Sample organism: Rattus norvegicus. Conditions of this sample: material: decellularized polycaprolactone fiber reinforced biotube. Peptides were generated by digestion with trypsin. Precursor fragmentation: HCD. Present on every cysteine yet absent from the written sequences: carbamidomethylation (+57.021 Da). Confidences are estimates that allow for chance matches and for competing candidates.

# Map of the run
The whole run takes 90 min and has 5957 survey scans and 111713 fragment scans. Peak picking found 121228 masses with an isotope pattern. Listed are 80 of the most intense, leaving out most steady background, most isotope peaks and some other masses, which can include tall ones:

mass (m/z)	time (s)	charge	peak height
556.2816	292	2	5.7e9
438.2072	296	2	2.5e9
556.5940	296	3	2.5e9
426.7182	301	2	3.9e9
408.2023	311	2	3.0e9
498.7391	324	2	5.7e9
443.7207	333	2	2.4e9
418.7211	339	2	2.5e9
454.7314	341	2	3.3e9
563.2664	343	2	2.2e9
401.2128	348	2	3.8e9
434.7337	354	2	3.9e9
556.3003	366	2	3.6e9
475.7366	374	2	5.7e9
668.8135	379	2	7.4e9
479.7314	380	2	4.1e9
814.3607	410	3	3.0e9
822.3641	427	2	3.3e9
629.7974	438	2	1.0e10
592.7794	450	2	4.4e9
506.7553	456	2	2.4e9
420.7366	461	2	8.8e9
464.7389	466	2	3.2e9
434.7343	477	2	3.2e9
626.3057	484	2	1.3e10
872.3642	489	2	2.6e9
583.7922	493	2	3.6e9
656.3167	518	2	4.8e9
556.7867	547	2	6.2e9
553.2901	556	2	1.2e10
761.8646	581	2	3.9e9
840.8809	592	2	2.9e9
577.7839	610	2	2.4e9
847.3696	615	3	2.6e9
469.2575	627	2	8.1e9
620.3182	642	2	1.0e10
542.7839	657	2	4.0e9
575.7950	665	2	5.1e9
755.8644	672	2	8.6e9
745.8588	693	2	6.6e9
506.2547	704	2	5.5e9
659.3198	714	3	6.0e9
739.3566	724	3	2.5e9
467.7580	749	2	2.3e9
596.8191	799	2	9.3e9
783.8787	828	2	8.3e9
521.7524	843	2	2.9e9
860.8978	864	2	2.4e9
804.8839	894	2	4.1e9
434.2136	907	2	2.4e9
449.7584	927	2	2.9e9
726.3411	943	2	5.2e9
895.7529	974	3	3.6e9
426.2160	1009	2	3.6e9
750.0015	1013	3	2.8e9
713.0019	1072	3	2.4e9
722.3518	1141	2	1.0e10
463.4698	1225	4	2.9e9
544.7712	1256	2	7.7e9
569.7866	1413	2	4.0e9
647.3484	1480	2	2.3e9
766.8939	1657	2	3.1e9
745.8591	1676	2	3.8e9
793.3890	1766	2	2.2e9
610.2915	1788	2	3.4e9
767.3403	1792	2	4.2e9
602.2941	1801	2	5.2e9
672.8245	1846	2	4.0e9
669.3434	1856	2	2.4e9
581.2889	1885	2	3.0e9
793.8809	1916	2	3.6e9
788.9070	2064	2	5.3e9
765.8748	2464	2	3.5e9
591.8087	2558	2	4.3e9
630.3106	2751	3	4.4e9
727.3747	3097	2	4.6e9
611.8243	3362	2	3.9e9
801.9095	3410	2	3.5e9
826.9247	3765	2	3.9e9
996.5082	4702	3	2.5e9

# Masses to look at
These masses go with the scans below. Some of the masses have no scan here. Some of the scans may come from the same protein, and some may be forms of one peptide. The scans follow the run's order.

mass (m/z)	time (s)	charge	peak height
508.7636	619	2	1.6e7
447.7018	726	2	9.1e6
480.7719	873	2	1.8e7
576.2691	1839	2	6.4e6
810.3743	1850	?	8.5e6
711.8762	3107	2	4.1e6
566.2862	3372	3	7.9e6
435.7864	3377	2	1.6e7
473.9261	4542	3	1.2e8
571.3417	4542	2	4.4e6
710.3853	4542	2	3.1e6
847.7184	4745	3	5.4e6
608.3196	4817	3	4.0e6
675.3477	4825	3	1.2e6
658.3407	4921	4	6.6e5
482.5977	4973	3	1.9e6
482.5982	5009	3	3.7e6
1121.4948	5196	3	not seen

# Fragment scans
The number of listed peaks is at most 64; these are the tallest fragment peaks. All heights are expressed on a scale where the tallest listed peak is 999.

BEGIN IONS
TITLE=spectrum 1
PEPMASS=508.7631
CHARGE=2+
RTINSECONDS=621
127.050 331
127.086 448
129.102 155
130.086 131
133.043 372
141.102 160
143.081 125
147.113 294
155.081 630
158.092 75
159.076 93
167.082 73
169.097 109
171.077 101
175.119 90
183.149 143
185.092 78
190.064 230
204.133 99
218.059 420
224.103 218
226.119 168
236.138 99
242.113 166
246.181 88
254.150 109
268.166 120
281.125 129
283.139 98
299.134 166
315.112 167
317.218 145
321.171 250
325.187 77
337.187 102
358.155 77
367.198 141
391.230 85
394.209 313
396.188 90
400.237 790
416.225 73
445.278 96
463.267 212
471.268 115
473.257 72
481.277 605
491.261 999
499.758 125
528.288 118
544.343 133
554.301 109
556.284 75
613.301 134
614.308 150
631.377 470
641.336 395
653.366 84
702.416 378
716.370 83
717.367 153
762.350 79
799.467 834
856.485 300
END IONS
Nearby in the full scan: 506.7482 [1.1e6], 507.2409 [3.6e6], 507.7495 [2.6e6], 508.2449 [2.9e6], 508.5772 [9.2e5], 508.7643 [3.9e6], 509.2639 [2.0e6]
Suggested sequence: CGPASVQAVK (secure, 99%)
Source protein: Coagulation factor XIII A chain (F13a1, O08619)
Matched peaks:
* 129.102 = y1-H2O
* 130.086 = y1-NH3
* 133.043 = a1
* 147.113 = y1
* 190.064 = a2
* 218.059 = b2
* 226.119 = int GPA
* 246.181 = y2
* 315.112 = b3
* 317.218 = y3
* 391.230 = y8-H2O^2+
* 400.237 = y8^2+
* 445.278 = y4
* 499.758 = precursor-H2O^2+
* 544.343 = y5
* 631.377 = y6
* 702.416 = y7
* 799.467 = y8
* 856.485 = y9

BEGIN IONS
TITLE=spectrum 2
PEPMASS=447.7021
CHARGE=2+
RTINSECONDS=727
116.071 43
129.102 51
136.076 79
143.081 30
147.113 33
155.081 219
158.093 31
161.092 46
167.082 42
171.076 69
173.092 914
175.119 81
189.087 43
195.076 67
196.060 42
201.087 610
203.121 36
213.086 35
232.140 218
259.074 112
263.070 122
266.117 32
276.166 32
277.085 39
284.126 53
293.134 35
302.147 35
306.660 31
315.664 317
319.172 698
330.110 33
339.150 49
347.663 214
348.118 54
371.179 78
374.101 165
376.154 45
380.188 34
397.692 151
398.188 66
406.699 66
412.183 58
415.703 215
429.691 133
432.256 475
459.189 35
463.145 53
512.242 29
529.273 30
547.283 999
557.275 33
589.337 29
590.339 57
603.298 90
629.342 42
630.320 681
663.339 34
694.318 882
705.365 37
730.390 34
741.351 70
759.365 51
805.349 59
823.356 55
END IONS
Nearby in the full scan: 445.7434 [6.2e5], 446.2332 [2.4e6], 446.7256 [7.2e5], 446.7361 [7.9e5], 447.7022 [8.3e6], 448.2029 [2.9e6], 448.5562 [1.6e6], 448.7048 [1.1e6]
Suggested sequence: AEM[Oxidation]DLSGR (secure, 99%)
Source protein: Coagulation factor XIII A chain (F13a1, O08619)
Matched peaks:
* 158.093 = y1-NH3
* 173.092 = a2
* 175.119 = y1
* 201.087 = b2
* 232.140 = y2
* 259.074 = int EM[Oxidation]-H2O
* 263.070 = int M[Oxidation]D
* 277.085 = int EM[Oxidation]
* 284.126 = b3-CH4SO
* 302.147 = y3-NH3
* 315.664 = y6-CH4SO^2+
* 319.172 = y3
* 330.110 = b3-H2O
* 339.150 = y6-NH3^2+
* 347.663 = y6^2+
* 348.118 = b3
* 376.154 = int M[Oxidation]DL
* 380.188 = y7-CH4SO^2+
* 412.183 = y7^2+
* 415.703 = precursor-CH4SO^2+
* 432.256 = y4
* 463.145 = b4
* 529.273 = y5-H2O
* 547.283 = y5
* 630.320 = y6-CH4SO
* 694.318 = y6
* 759.365 = y7-CH4SO
* 805.349 = y7-H2O
* 823.356 = y7

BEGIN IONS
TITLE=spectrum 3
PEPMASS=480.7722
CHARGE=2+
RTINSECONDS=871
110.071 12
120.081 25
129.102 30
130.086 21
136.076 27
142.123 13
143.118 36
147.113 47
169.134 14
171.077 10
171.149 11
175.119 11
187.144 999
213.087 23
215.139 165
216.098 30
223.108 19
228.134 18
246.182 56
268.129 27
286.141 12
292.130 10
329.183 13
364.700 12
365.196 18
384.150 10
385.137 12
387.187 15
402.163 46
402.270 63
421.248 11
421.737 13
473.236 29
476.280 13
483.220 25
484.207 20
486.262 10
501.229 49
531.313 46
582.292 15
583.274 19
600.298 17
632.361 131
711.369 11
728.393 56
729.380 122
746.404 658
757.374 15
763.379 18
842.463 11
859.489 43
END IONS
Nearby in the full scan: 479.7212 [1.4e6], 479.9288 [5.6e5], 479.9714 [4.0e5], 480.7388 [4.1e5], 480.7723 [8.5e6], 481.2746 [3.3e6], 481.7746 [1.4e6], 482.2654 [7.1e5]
Suggested sequence: TLNTEGVVK (secure, 99%)
Source protein: a variant or close relative of Coagulation factor XIII A chain (F13a1, O08619)
Matched peaks:
* 129.102 = y1-H2O
* 130.086 = y1-NH3
* 147.113 = y1
* 187.144 = a2
* 215.139 = b2
* 216.098 = int NT
* 228.134 = int LN
* 246.182 = y2
* 268.129 = int EGV-H2O
* 286.141 = int EGV
* 329.183 = b3
* 364.700 = y7-H2O^2+
* 365.196 = y7-NH3^2+
* 387.187 = int TEGV
* 402.163 = int NTEG
* 402.270 = y4
* 421.737 = y8-NH3^2+
* 531.313 = y5
* 632.361 = y6
* 728.393 = y7-H2O
* 729.380 = y7-NH3
* 746.404 = y7
* 842.463 = y8-NH3
* 859.489 = y8

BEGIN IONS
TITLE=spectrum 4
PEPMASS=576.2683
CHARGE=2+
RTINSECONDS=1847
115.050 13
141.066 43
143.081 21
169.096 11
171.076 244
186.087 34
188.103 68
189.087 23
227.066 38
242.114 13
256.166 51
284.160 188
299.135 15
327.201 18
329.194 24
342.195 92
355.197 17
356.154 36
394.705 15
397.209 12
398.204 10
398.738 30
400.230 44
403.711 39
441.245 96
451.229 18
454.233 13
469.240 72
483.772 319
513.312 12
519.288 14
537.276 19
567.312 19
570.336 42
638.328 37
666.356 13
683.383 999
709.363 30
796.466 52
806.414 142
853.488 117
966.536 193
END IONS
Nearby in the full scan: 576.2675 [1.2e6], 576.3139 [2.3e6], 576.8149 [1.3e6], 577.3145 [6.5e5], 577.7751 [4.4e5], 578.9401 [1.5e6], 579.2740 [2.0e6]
Suggested sequence: [Acetyl]-SDTPATTFGGR (probable, 90%)
Source protein: Coagulation factor XIII A chain (F13a1, O08619)
Matched peaks:
* 227.066 = b2-H2O
* 394.705 = y8-H2O^2+
* 403.711 = y8^2+
* 454.233 = y9^2+
* 537.276 = y5
* 638.328 = y6
* 709.363 = y7
* 806.414 = y8

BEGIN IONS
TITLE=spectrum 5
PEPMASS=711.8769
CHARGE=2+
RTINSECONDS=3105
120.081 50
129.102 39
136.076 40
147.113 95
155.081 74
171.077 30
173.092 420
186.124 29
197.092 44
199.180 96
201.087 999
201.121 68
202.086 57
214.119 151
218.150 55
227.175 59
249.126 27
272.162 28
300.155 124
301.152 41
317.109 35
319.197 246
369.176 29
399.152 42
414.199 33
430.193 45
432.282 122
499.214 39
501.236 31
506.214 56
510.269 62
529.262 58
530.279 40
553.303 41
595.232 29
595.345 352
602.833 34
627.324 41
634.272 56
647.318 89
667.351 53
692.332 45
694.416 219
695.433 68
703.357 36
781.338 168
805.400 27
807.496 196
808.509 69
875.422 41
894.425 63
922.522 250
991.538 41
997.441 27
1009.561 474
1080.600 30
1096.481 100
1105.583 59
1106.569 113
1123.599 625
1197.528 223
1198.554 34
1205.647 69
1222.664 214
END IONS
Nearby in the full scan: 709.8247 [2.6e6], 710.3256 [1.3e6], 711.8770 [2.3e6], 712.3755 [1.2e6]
Suggested sequence: AEVNSDLVYITAK (secure, 99%)
Source protein: a variant or close relative of Coagulation factor XIII A chain (F13a1, O08619)
Matched peaks:
* 129.102 = y1-H2O
* 136.076 = Y immonium
* 147.113 = y1
* 173.092 = a2
* 186.124 = int VN-CO
* 201.087 = b2
* 201.121 = y2-NH3
* 214.119 = int VN
* 218.150 = y2
* 272.162 = a3
* 300.155 = b3
* 301.152 = int VNS
* 317.109 = int NSD
* 319.197 = y3
* 414.199 = b4
* 430.193 = int EVNS
* 432.282 = y4
* 501.236 = b5
* 553.303 = y10-H2O^2+
* 595.345 = y5
* 602.833 = y11-H2O^2+
* 667.351 = y12-H2O^2+
* 694.416 = y6
* 703.357 = precursor-NH3^2+
* 807.496 = y7
* 922.522 = y8
* 991.538 = y9-H2O
* 1009.561 = y9
* 1105.583 = y10-H2O
* 1106.569 = y10-NH3
* 1123.599 = y10
* 1205.647 = y11-NH3
* 1222.664 = y11

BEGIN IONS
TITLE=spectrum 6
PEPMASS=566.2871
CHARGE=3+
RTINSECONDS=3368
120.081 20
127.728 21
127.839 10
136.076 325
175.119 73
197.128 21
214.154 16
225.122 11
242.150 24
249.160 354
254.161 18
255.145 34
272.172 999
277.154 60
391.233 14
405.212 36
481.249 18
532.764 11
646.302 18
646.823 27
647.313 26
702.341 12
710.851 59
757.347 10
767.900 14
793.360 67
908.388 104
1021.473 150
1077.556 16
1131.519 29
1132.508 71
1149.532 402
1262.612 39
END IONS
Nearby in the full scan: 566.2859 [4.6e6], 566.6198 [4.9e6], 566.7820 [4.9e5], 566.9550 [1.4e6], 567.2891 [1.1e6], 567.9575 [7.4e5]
Suggested sequence: YIQIDFNRPYDPR (secure, 99%)
Source protein: Coagulation factor XIII A chain (F13a1, O08619)
Matched peaks:
* 120.081 = F immonium
* 136.076 = Y immonium
* 175.119 = y1
* 214.154 = int IQ-CO
* 242.150 = int IQ
* 249.160 = a2
* 254.161 = y2-H2O
* 255.145 = y2-NH3
* 272.172 = y2
* 277.154 = b2
* 405.212 = b3
* 532.764 = y8^2+
* 646.823 = y10^2+
* 647.313 = y5
* 702.341 = y11-NH3^2+
* 710.851 = y11^2+

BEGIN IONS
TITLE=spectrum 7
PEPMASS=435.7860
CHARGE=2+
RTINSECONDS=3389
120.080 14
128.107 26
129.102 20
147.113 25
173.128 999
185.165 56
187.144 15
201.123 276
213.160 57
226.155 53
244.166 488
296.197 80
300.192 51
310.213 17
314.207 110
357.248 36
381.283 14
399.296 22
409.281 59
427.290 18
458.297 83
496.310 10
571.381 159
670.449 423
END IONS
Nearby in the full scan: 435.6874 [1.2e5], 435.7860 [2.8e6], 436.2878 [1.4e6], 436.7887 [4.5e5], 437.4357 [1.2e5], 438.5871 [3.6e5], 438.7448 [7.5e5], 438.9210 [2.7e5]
Suggested sequence: SIVLTIPK (secure, 99%)
Source protein: a variant or close relative of Coagulation factor XIII A chain (F13a1, O08619)
Matched peaks:
* 129.102 = y1-H2O
* 147.113 = y1
* 173.128 = a2
* 185.165 = int IV-CO
* 201.123 = b2
* 213.160 = int IV
* 226.155 = y2-H2O
* 244.166 = y2
* 296.197 = int VLT-H2O
* 300.192 = b3
* 314.207 = int VLT
* 357.248 = y3
* 427.290 = int IVLT
* 458.297 = y4
* 496.310 = b5-H2O
* 571.381 = y5
* 670.449 = y6

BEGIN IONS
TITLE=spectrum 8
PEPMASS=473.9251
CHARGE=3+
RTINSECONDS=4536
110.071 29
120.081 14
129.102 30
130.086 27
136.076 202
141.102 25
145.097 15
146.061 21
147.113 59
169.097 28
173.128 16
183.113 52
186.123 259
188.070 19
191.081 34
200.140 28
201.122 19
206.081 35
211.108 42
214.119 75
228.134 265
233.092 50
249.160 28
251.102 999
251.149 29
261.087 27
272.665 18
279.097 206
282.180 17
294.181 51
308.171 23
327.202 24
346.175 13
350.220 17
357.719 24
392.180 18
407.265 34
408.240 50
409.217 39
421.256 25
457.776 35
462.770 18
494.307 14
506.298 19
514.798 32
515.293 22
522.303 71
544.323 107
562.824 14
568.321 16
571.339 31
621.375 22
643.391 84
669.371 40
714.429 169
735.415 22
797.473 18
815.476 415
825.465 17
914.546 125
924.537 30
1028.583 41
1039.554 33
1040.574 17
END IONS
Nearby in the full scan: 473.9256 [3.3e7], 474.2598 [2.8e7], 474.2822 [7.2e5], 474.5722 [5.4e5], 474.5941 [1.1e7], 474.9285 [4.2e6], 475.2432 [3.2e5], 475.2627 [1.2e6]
Suggested sequence: DYLNVTAVHLFK (secure, 99%)
Source protein: Coagulation factor XIII A chain (F13a1, O08619)
Matched peaks:
* 110.071 = H immonium
* 120.081 = F immonium
* 129.102 = y1-H2O
* 130.086 = y1-NH3
* 136.076 = Y immonium
* 147.113 = y1
* 173.128 = int VT-CO
* 183.113 = int VT-H2O
* 186.123 = int NV-CO
* 200.140 = int LN-CO
* 201.122 = int VT
* 214.119 = int NV
* 228.134 = int LN
* 251.102 = a2
* 251.149 = int HL
* 261.087 = b2-H2O
* 272.665 = y4^2+
* 279.097 = b2
* 294.181 = y2
* 308.171 = int AVH
* 327.202 = int LNV
* 350.220 = int VHL
* 357.719 = y6^2+
* 392.180 = b3
* 407.265 = y3
* 408.240 = y7^2+
* 409.217 = int TAVH
* 421.256 = int AVHL
* 457.776 = y8^2+
* 514.798 = y9^2+
* 544.323 = y4
* 562.824 = y10-NH3^2+
* 571.339 = y10^2+
* 643.391 = y5
* 714.429 = y6
* 797.473 = y7-H2O
* 815.476 = y7
* 914.546 = y8
* 1028.583 = y9

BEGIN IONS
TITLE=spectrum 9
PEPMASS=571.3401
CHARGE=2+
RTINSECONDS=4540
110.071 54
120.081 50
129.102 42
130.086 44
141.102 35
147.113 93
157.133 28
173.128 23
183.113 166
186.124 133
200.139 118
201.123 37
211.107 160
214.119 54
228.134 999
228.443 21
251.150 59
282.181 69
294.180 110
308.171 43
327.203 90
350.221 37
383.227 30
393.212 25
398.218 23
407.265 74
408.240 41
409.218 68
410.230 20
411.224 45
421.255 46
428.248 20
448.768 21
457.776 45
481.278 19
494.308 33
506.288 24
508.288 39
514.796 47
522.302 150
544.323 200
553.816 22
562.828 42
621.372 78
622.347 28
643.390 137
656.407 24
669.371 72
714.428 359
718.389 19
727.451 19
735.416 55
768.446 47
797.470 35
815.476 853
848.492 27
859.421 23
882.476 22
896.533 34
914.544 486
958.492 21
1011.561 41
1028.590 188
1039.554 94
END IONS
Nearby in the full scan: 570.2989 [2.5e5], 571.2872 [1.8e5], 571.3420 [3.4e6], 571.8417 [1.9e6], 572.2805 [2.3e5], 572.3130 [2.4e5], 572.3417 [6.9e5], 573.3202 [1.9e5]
Relative to scan 8, this peptide measures about 278.09 Da lighter. The two peak together, so the shorter may have broken off the longer in the ion source. Recurring here: scan 8's y5, y6, y7, y7^2+, y8, y8^2+, y9 and y9^2+.
Suggested sequence: LNVTAVHLFK (secure, 99%)
Source protein: Coagulation factor XIII A chain (F13a1, O08619)
Matched peaks:
* 110.071 = H immonium
* 120.081 = F immonium
* 129.102 = y1-H2O
* 130.086 = y1-NH3
* 147.113 = y1
* 173.128 = int VT-CO
* 183.113 = int VT-H2O
* 186.124 = int NV-CO
* 200.139 = a2
* 201.123 = int VT
* 211.107 = b2-NH3
* 214.119 = int NV
* 228.134 = b2
* 251.150 = int HL
* 294.180 = y2
* 308.171 = int AVH
* 327.203 = b3
* 350.221 = int VHL
* 398.218 = int HLF
* 407.265 = y3
* 408.240 = y7^2+
* 409.218 = int TAVH
* 411.224 = b4-NH3
* 421.255 = int AVHL
* 428.248 = b4
* 448.768 = y8-H2O^2+
* 457.776 = y8^2+
* 481.278 = b5-H2O
* 506.288 = y9-NH3^2+
* 514.796 = y9^2+
* 544.323 = y4
* 562.828 = precursor-NH3^2+
* 643.390 = y5
* 714.428 = y6
* 718.389 = b7-NH3
* 735.416 = b7
* 797.470 = y7-H2O
* 815.476 = y7
* 848.492 = b8
* 896.533 = y8-H2O
* 914.544 = y8
* 1011.561 = y9-NH3
* 1028.590 = y9

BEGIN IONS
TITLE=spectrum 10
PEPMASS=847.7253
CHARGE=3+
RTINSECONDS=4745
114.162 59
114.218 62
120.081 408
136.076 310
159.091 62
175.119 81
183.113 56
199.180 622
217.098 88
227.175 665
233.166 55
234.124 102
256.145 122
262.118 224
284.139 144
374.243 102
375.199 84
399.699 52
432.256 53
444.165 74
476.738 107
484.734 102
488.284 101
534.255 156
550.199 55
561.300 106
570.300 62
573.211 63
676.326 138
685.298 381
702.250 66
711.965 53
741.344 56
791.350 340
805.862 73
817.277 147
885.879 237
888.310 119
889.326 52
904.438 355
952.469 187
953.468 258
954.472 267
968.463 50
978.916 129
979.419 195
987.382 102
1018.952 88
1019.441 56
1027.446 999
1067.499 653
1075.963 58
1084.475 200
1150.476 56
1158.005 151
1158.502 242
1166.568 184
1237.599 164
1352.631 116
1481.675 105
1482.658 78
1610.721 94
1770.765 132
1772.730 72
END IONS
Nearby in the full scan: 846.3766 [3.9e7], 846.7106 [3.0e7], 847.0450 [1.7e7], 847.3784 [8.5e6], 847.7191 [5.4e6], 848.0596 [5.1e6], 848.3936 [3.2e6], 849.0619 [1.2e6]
Suggested sequence: ILFNPWCEEDAVYLDDEKER (secure, 99%)
Source protein: Coagulation factor XIII A chain (F13a1, O08619)
Matched peaks:
* 120.081 = F immonium
* 136.076 = Y immonium
* 159.091 = W immonium
* 175.119 = y1
* 199.180 = a2
* 227.175 = b2
* 234.124 = int FN-CO
* 256.145 = int PW-CO
* 262.118 = int FN
* 284.139 = int PW
* 374.243 = b3
* 432.256 = y3
* 488.284 = b4
* 534.255 = y8^2+
* 561.300 = y4
* 573.211 = int PWCE
* 676.326 = y5
* 741.344 = y12^2+
* 791.350 = y6
* 805.862 = y13^2+
* 817.277 = int PWCEED
* 885.879 = y14^2+
* 904.438 = y7
* 978.916 = y15^2+
* 979.419 = y15^2+ M+1
* 1027.446 = y16^2+
* 1067.499 = y8
* 1075.963 = y17-NH3^2+
* 1084.475 = y17^2+
* 1158.005 = y18^2+
* 1158.502 = y18^2+ M+1
* 1166.568 = y9
* 1237.599 = y10
* 1352.631 = y11
* 1481.675 = y12
* 1610.721 = y13
* 1770.765 = y14

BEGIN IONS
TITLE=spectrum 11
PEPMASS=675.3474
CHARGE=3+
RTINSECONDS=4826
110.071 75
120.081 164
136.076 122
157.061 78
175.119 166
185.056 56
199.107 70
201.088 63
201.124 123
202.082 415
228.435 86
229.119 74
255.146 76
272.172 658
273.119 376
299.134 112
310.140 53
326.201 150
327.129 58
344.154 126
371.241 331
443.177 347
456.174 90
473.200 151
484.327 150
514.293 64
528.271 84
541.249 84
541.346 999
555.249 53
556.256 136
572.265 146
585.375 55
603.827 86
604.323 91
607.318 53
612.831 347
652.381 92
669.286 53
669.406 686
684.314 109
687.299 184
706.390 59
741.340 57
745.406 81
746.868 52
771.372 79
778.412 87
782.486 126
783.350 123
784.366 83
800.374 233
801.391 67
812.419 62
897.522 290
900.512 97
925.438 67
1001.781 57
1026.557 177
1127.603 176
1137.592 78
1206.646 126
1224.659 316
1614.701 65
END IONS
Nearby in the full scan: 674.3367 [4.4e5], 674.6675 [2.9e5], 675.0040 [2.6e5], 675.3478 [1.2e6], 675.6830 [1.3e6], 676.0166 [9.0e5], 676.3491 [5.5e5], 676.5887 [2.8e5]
Suggested sequence: SNAAEVDLPTEDLQGLVPR (secure, 99%)
Source protein: a variant or close relative of Coagulation factor XIII A chain (F13a1, O08619)
Matched peaks:
* 175.119 = y1
* 185.056 = b2-NH3
* 199.107 = int PT
* 201.088 = int AE
* 201.124 = int EV-CO
* 202.082 = b2
* 229.119 = int EV
* 255.146 = y2-NH3
* 272.172 = y2
* 273.119 = b3
* 327.129 = b4-NH3
* 344.154 = b4
* 371.241 = y3
* 443.177 = int PTED
* 456.174 = b5-NH3
* 473.200 = b5
* 484.327 = y4
* 541.346 = y5
* 555.249 = b6-NH3
* 572.265 = b6
* 603.827 = y11-H2O^2+
* 604.323 = y11-NH3^2+
* 612.831 = y11^2+
* 652.381 = y6-NH3
* 669.286 = b7-H2O
* 669.406 = y6
* 687.299 = b7
* 782.486 = y7
* 783.350 = b8-NH3
* 800.374 = b8
* 897.522 = y8
* 1026.557 = y9
* 1127.603 = y10
* 1206.646 = y11-H2O
* 1224.659 = y11

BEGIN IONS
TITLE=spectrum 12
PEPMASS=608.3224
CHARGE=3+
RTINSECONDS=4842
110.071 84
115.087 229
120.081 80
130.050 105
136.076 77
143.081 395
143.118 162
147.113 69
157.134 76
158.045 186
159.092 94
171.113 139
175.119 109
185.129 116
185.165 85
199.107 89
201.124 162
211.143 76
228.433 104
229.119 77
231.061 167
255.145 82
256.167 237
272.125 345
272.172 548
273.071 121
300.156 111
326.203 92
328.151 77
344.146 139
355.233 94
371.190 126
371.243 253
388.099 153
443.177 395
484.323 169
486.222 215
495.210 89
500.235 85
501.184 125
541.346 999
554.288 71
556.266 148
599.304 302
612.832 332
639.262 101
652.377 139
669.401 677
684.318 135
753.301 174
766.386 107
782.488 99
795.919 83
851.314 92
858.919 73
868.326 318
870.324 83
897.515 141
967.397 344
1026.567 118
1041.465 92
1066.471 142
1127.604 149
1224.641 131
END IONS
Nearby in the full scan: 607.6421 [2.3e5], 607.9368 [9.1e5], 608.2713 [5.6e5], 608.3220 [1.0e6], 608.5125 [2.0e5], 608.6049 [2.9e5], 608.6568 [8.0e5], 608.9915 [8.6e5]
Relative to scan 11, this peptide measures about 201.08 Da lighter. Recurring here: scan 11's y4, y5, y6, y7, y8, y9, y10 and y11^2+. Shifted by that mass: that scan's b4 to 143.081 (b2 here), b5 to 272.125 (b3 here), b6 to 371.190 (b4 here), b7 to 486.222 (b5 here), b8 to 599.304 (b6 here).
Suggested sequence: AAEVDLPTEDLQGLVPR (secure, 99%)
Source protein: a variant or close relative of Coagulation factor XIII A chain (F13a1, O08619)
Matched peaks:
* 115.087 = a2
* 143.081 = b2
* 143.118 = int GL-CO
* 171.113 = int GL
* 175.119 = y1
* 199.107 = int PT
* 201.124 = int EV-CO
* 211.143 = int LP
* 229.119 = int EV
* 255.145 = y2-NH3
* 272.125 = b3
* 272.172 = y2
* 300.156 = int AEV
* 328.151 = int PTE
* 344.146 = int EVD
* 371.190 = b4
* 371.243 = y3
* 443.177 = int PTED
* 484.323 = y4
* 486.222 = b5
* 541.346 = y5
* 599.304 = b6
* 612.832 = y11^2+
* 652.377 = y6-NH3
* 669.401 = y6
* 684.318 = int PTEDLQ
* 782.488 = y7
* 897.515 = y8
* 1026.567 = y9
* 1041.465 = b10
* 1127.604 = y10

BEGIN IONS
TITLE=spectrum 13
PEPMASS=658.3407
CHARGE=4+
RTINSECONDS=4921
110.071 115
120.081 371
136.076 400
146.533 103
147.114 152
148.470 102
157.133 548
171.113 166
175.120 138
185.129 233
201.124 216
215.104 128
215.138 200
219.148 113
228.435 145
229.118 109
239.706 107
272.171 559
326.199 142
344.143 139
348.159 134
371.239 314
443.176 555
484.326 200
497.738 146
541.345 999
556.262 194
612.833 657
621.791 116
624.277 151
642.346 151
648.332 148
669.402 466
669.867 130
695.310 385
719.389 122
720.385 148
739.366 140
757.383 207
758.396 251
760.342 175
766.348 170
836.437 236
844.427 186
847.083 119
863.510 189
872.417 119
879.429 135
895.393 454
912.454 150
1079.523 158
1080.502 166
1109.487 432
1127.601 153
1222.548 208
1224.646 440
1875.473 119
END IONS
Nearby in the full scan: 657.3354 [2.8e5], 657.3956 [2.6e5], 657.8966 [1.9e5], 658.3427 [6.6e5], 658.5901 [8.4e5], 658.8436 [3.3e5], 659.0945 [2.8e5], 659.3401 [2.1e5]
Relative to scan 11, the neutral mass is about 606.31 Da heavier. Shared peaks include scan 11's y2, y3, y4, y5, y6, y10, y11 and y11^2+. Moved by the same mass: that scan's b3 to 879.429 (b9 here), b5 to 1079.523 (b11 here).
Suggested sequence: AIPPNNSNAAEVDLPTEDLQGLVPR (probable, 90%)
Source protein: a variant or close relative of Coagulation factor XIII A chain (F13a1, O08619)
Matched peaks:
* 157.133 = a2
* 175.120 = y1
* 185.129 = b2
* 272.171 = y2
* 344.143 = int EVD
* 371.239 = y3
* 443.176 = int PTED
* 484.326 = y4
* 541.345 = y5
* 556.262 = int PTEDL
* 612.833 = y11^2+
* 624.277 = int PPNNSN
* 669.402 = y6
* 879.429 = b9
* 1079.523 = b11
* 1127.601 = y10
* 1224.646 = y11

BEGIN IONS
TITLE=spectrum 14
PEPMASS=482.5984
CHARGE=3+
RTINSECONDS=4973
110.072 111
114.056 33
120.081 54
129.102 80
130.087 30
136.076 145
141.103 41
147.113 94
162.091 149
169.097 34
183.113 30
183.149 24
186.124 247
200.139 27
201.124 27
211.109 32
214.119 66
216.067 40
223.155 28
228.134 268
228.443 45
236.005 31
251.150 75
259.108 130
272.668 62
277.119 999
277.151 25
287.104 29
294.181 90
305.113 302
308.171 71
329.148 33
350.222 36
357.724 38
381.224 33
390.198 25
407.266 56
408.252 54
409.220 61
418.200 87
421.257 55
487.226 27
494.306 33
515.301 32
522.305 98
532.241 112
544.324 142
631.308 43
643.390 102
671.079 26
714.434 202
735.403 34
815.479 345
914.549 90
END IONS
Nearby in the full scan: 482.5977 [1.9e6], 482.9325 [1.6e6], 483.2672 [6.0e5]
Against scan 8, this peptide measures about 26.02 Da heavier. Shared peaks include that scan's y3, y4, y4^2+, y5, y6, y6^2+, y7 and y8. Shifted by that mass: scan 8's b2 to 305.113, b3 to 418.200.
Suggested sequence: [Delta:H(2)C(2)]-DYLNVTAVHLFK (probable, 85%)
Source protein: Coagulation factor XIII A chain (F13a1, O08619)
Matched peaks:
* 110.072 = H immonium
* 114.056 = a1
* 120.081 = F immonium
* 129.102 = y1-H2O
* 130.087 = y1-NH3
* 136.076 = Y immonium
* 147.113 = y1
* 183.113 = int VT-H2O
* 186.124 = int NV-CO
* 200.139 = int LN-CO
* 201.124 = int VT
* 214.119 = int NV
* 223.155 = int HL-CO
* 228.134 = int LN
* 251.150 = int HL
* 272.668 = y4^2+
* 277.119 = a2
* 277.151 = y2-NH3
* 287.104 = b2-H2O
* 294.181 = y2
* 305.113 = b2
* 308.171 = int AVH
* 350.222 = int VHL
* 357.724 = y6^2+
* 390.198 = a3
* 407.266 = y3
* 409.220 = int TAVH
* 418.200 = b3
* 421.257 = int AVHL
* 532.241 = b4
* 544.324 = y4
* 631.308 = b5
* 643.390 = y5
* 714.434 = y6
* 815.479 = y7
* 914.549 = y8

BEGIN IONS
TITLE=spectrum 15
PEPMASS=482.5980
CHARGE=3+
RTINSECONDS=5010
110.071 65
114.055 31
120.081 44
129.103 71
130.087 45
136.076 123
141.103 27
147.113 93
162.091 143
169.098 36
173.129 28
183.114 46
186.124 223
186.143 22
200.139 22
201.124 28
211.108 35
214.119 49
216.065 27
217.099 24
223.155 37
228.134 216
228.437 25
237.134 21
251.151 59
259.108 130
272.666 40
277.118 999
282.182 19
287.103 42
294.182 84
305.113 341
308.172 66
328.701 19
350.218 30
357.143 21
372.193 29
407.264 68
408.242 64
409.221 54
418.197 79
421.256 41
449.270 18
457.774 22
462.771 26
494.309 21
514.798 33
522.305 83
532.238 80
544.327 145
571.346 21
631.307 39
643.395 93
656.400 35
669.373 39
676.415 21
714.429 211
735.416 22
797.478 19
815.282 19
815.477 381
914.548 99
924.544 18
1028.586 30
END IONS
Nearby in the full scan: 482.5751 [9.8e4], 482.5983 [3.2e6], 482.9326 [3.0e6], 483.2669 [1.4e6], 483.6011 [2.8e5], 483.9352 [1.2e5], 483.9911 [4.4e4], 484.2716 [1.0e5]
Same precursor as scan 14. Shared peaks include scan 14's y2, y3, y4, y4^2+, y5, y6, y7 and y8.
Suggested sequence: [Delta:H(2)C(2)]-DYLNVTAVHLFK (probable, 85%)
Source protein: Coagulation factor XIII A chain (F13a1, O08619)
Matched peaks:
* 110.071 = H immonium
* 114.055 = a1
* 120.081 = F immonium
* 129.103 = y1-H2O
* 130.087 = y1-NH3
* 136.076 = Y immonium
* 147.113 = y1
* 173.129 = int VT-CO
* 183.114 = int VT-H2O
* 186.124 = int NV-CO
* 200.139 = int LN-CO
* 201.124 = int VT
* 214.119 = int NV
* 223.155 = int HL-CO
* 228.134 = int LN
* 237.134 = int VH
* 251.151 = int HL
* 272.666 = y4^2+
* 277.118 = a2
* 287.103 = b2-H2O
* 294.182 = y2
* 305.113 = b2
* 308.172 = int AVH
* 350.218 = int VHL
* 407.264 = y3
* 408.242 = y7^2+
* 409.221 = int TAVH
* 418.197 = b3
* 421.256 = int AVHL
* 449.270 = y8-NH3^2+
* 457.774 = y8^2+
* 514.798 = y9^2+
* 532.238 = b4
* 544.327 = y4
* 571.346 = y10^2+
* 631.307 = b5
* 643.395 = y5
* 714.429 = y6
* 797.478 = y7-H2O
* 815.477 = y7
* 914.548 = y8
* 1028.586 = y9

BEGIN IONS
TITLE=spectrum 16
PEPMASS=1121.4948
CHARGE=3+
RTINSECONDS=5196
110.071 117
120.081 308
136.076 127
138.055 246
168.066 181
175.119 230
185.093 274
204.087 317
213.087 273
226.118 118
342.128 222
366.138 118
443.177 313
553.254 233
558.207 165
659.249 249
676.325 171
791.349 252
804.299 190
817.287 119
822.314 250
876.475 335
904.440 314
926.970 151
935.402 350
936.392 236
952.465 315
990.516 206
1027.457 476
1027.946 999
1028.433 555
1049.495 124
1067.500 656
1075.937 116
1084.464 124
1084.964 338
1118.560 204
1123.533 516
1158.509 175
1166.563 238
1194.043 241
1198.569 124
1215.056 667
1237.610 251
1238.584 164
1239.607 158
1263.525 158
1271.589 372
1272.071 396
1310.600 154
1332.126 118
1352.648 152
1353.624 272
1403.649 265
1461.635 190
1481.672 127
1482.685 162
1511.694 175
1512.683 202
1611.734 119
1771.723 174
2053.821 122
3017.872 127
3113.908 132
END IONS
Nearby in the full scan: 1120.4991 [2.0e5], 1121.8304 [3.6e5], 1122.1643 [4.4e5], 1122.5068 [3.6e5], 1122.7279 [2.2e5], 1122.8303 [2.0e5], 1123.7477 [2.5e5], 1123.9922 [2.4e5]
Relative to scan 10, the neutral mass is about 821.31 Da heavier. Recurring here: scan 10's y7, y8, y9, y10, y11, y12, y16^2+ and y17^2+.
Suggested sequence: DPETDTYILFNPWCEEDAVYLDDEKER (secure, 99%)
Source protein: Coagulation factor XIII A chain (F13a1, O08619)
Matched peaks:
* 120.081 = F immonium
* 136.076 = Y immonium
* 175.119 = y1
* 185.093 = a2
* 213.087 = b2
* 342.128 = b3
* 443.177 = b4
* 558.207 = b5
* 659.249 = b6
* 676.325 = y5
* 791.349 = y6
* 804.299 = b7-H2O
* 817.287 = int PWCEED
* 822.314 = b7
* 904.440 = y7
* 935.402 = b8
* 1027.457 = y16^2+
* 1049.495 = y8-H2O
* 1067.500 = y8
* 1075.937 = y17-NH3^2+
* 1084.464 = y17^2+
* 1166.563 = y9
* 1237.610 = y10
* 1352.648 = y11
* 1481.672 = y12
* 1482.685 = y12 M+1

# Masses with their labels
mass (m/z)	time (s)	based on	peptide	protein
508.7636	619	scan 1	CGPASVQAVK	F13a1
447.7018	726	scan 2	AEM[Oxidation]DLSGR	F13a1
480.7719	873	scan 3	TLNTEGVVK	a variant or close relative of F13a1
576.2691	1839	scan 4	[Acetyl]-SDTPATTFGGR	F13a1
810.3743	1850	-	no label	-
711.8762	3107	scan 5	AEVNSDLVYITAK	a variant or close relative of F13a1
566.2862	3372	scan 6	YIQIDFNRPYDPR	F13a1
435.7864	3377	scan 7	SIVLTIPK	a variant or close relative of F13a1
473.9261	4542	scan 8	DYLNVTAVHLFK	F13a1
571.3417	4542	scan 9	LNVTAVHLFK	F13a1
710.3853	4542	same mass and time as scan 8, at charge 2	DYLNVTAVHLFK	F13a1
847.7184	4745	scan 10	ILFNPWCEEDAVYLDDEKER	F13a1
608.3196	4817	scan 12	AAEVDLPTEDLQGLVPR	a variant or close relative of F13a1
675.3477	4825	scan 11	SNAAEVDLPTEDLQGLVPR	a variant or close relative of F13a1
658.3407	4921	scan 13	AIPPNNSNAAEVDLPTEDLQGLVPR	a variant or close relative of F13a1
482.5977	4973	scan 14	[Delta:H(2)C(2)]-DYLNVTAVHLFK	F13a1
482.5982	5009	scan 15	[Delta:H(2)C(2)]-DYLNVTAVHLFK	F13a1
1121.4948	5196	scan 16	DPETDTYILFNPWCEEDAVYLDDEKER	F13a1

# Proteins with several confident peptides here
- Scans 1, 2, 3, 4, 5, 6, 7, 8, 9, 10, 11, 12, 13, 14, 15 and 16: 14 peptides of Coagulation factor XIII A chain (F13a1, O08619) or of its close relatives.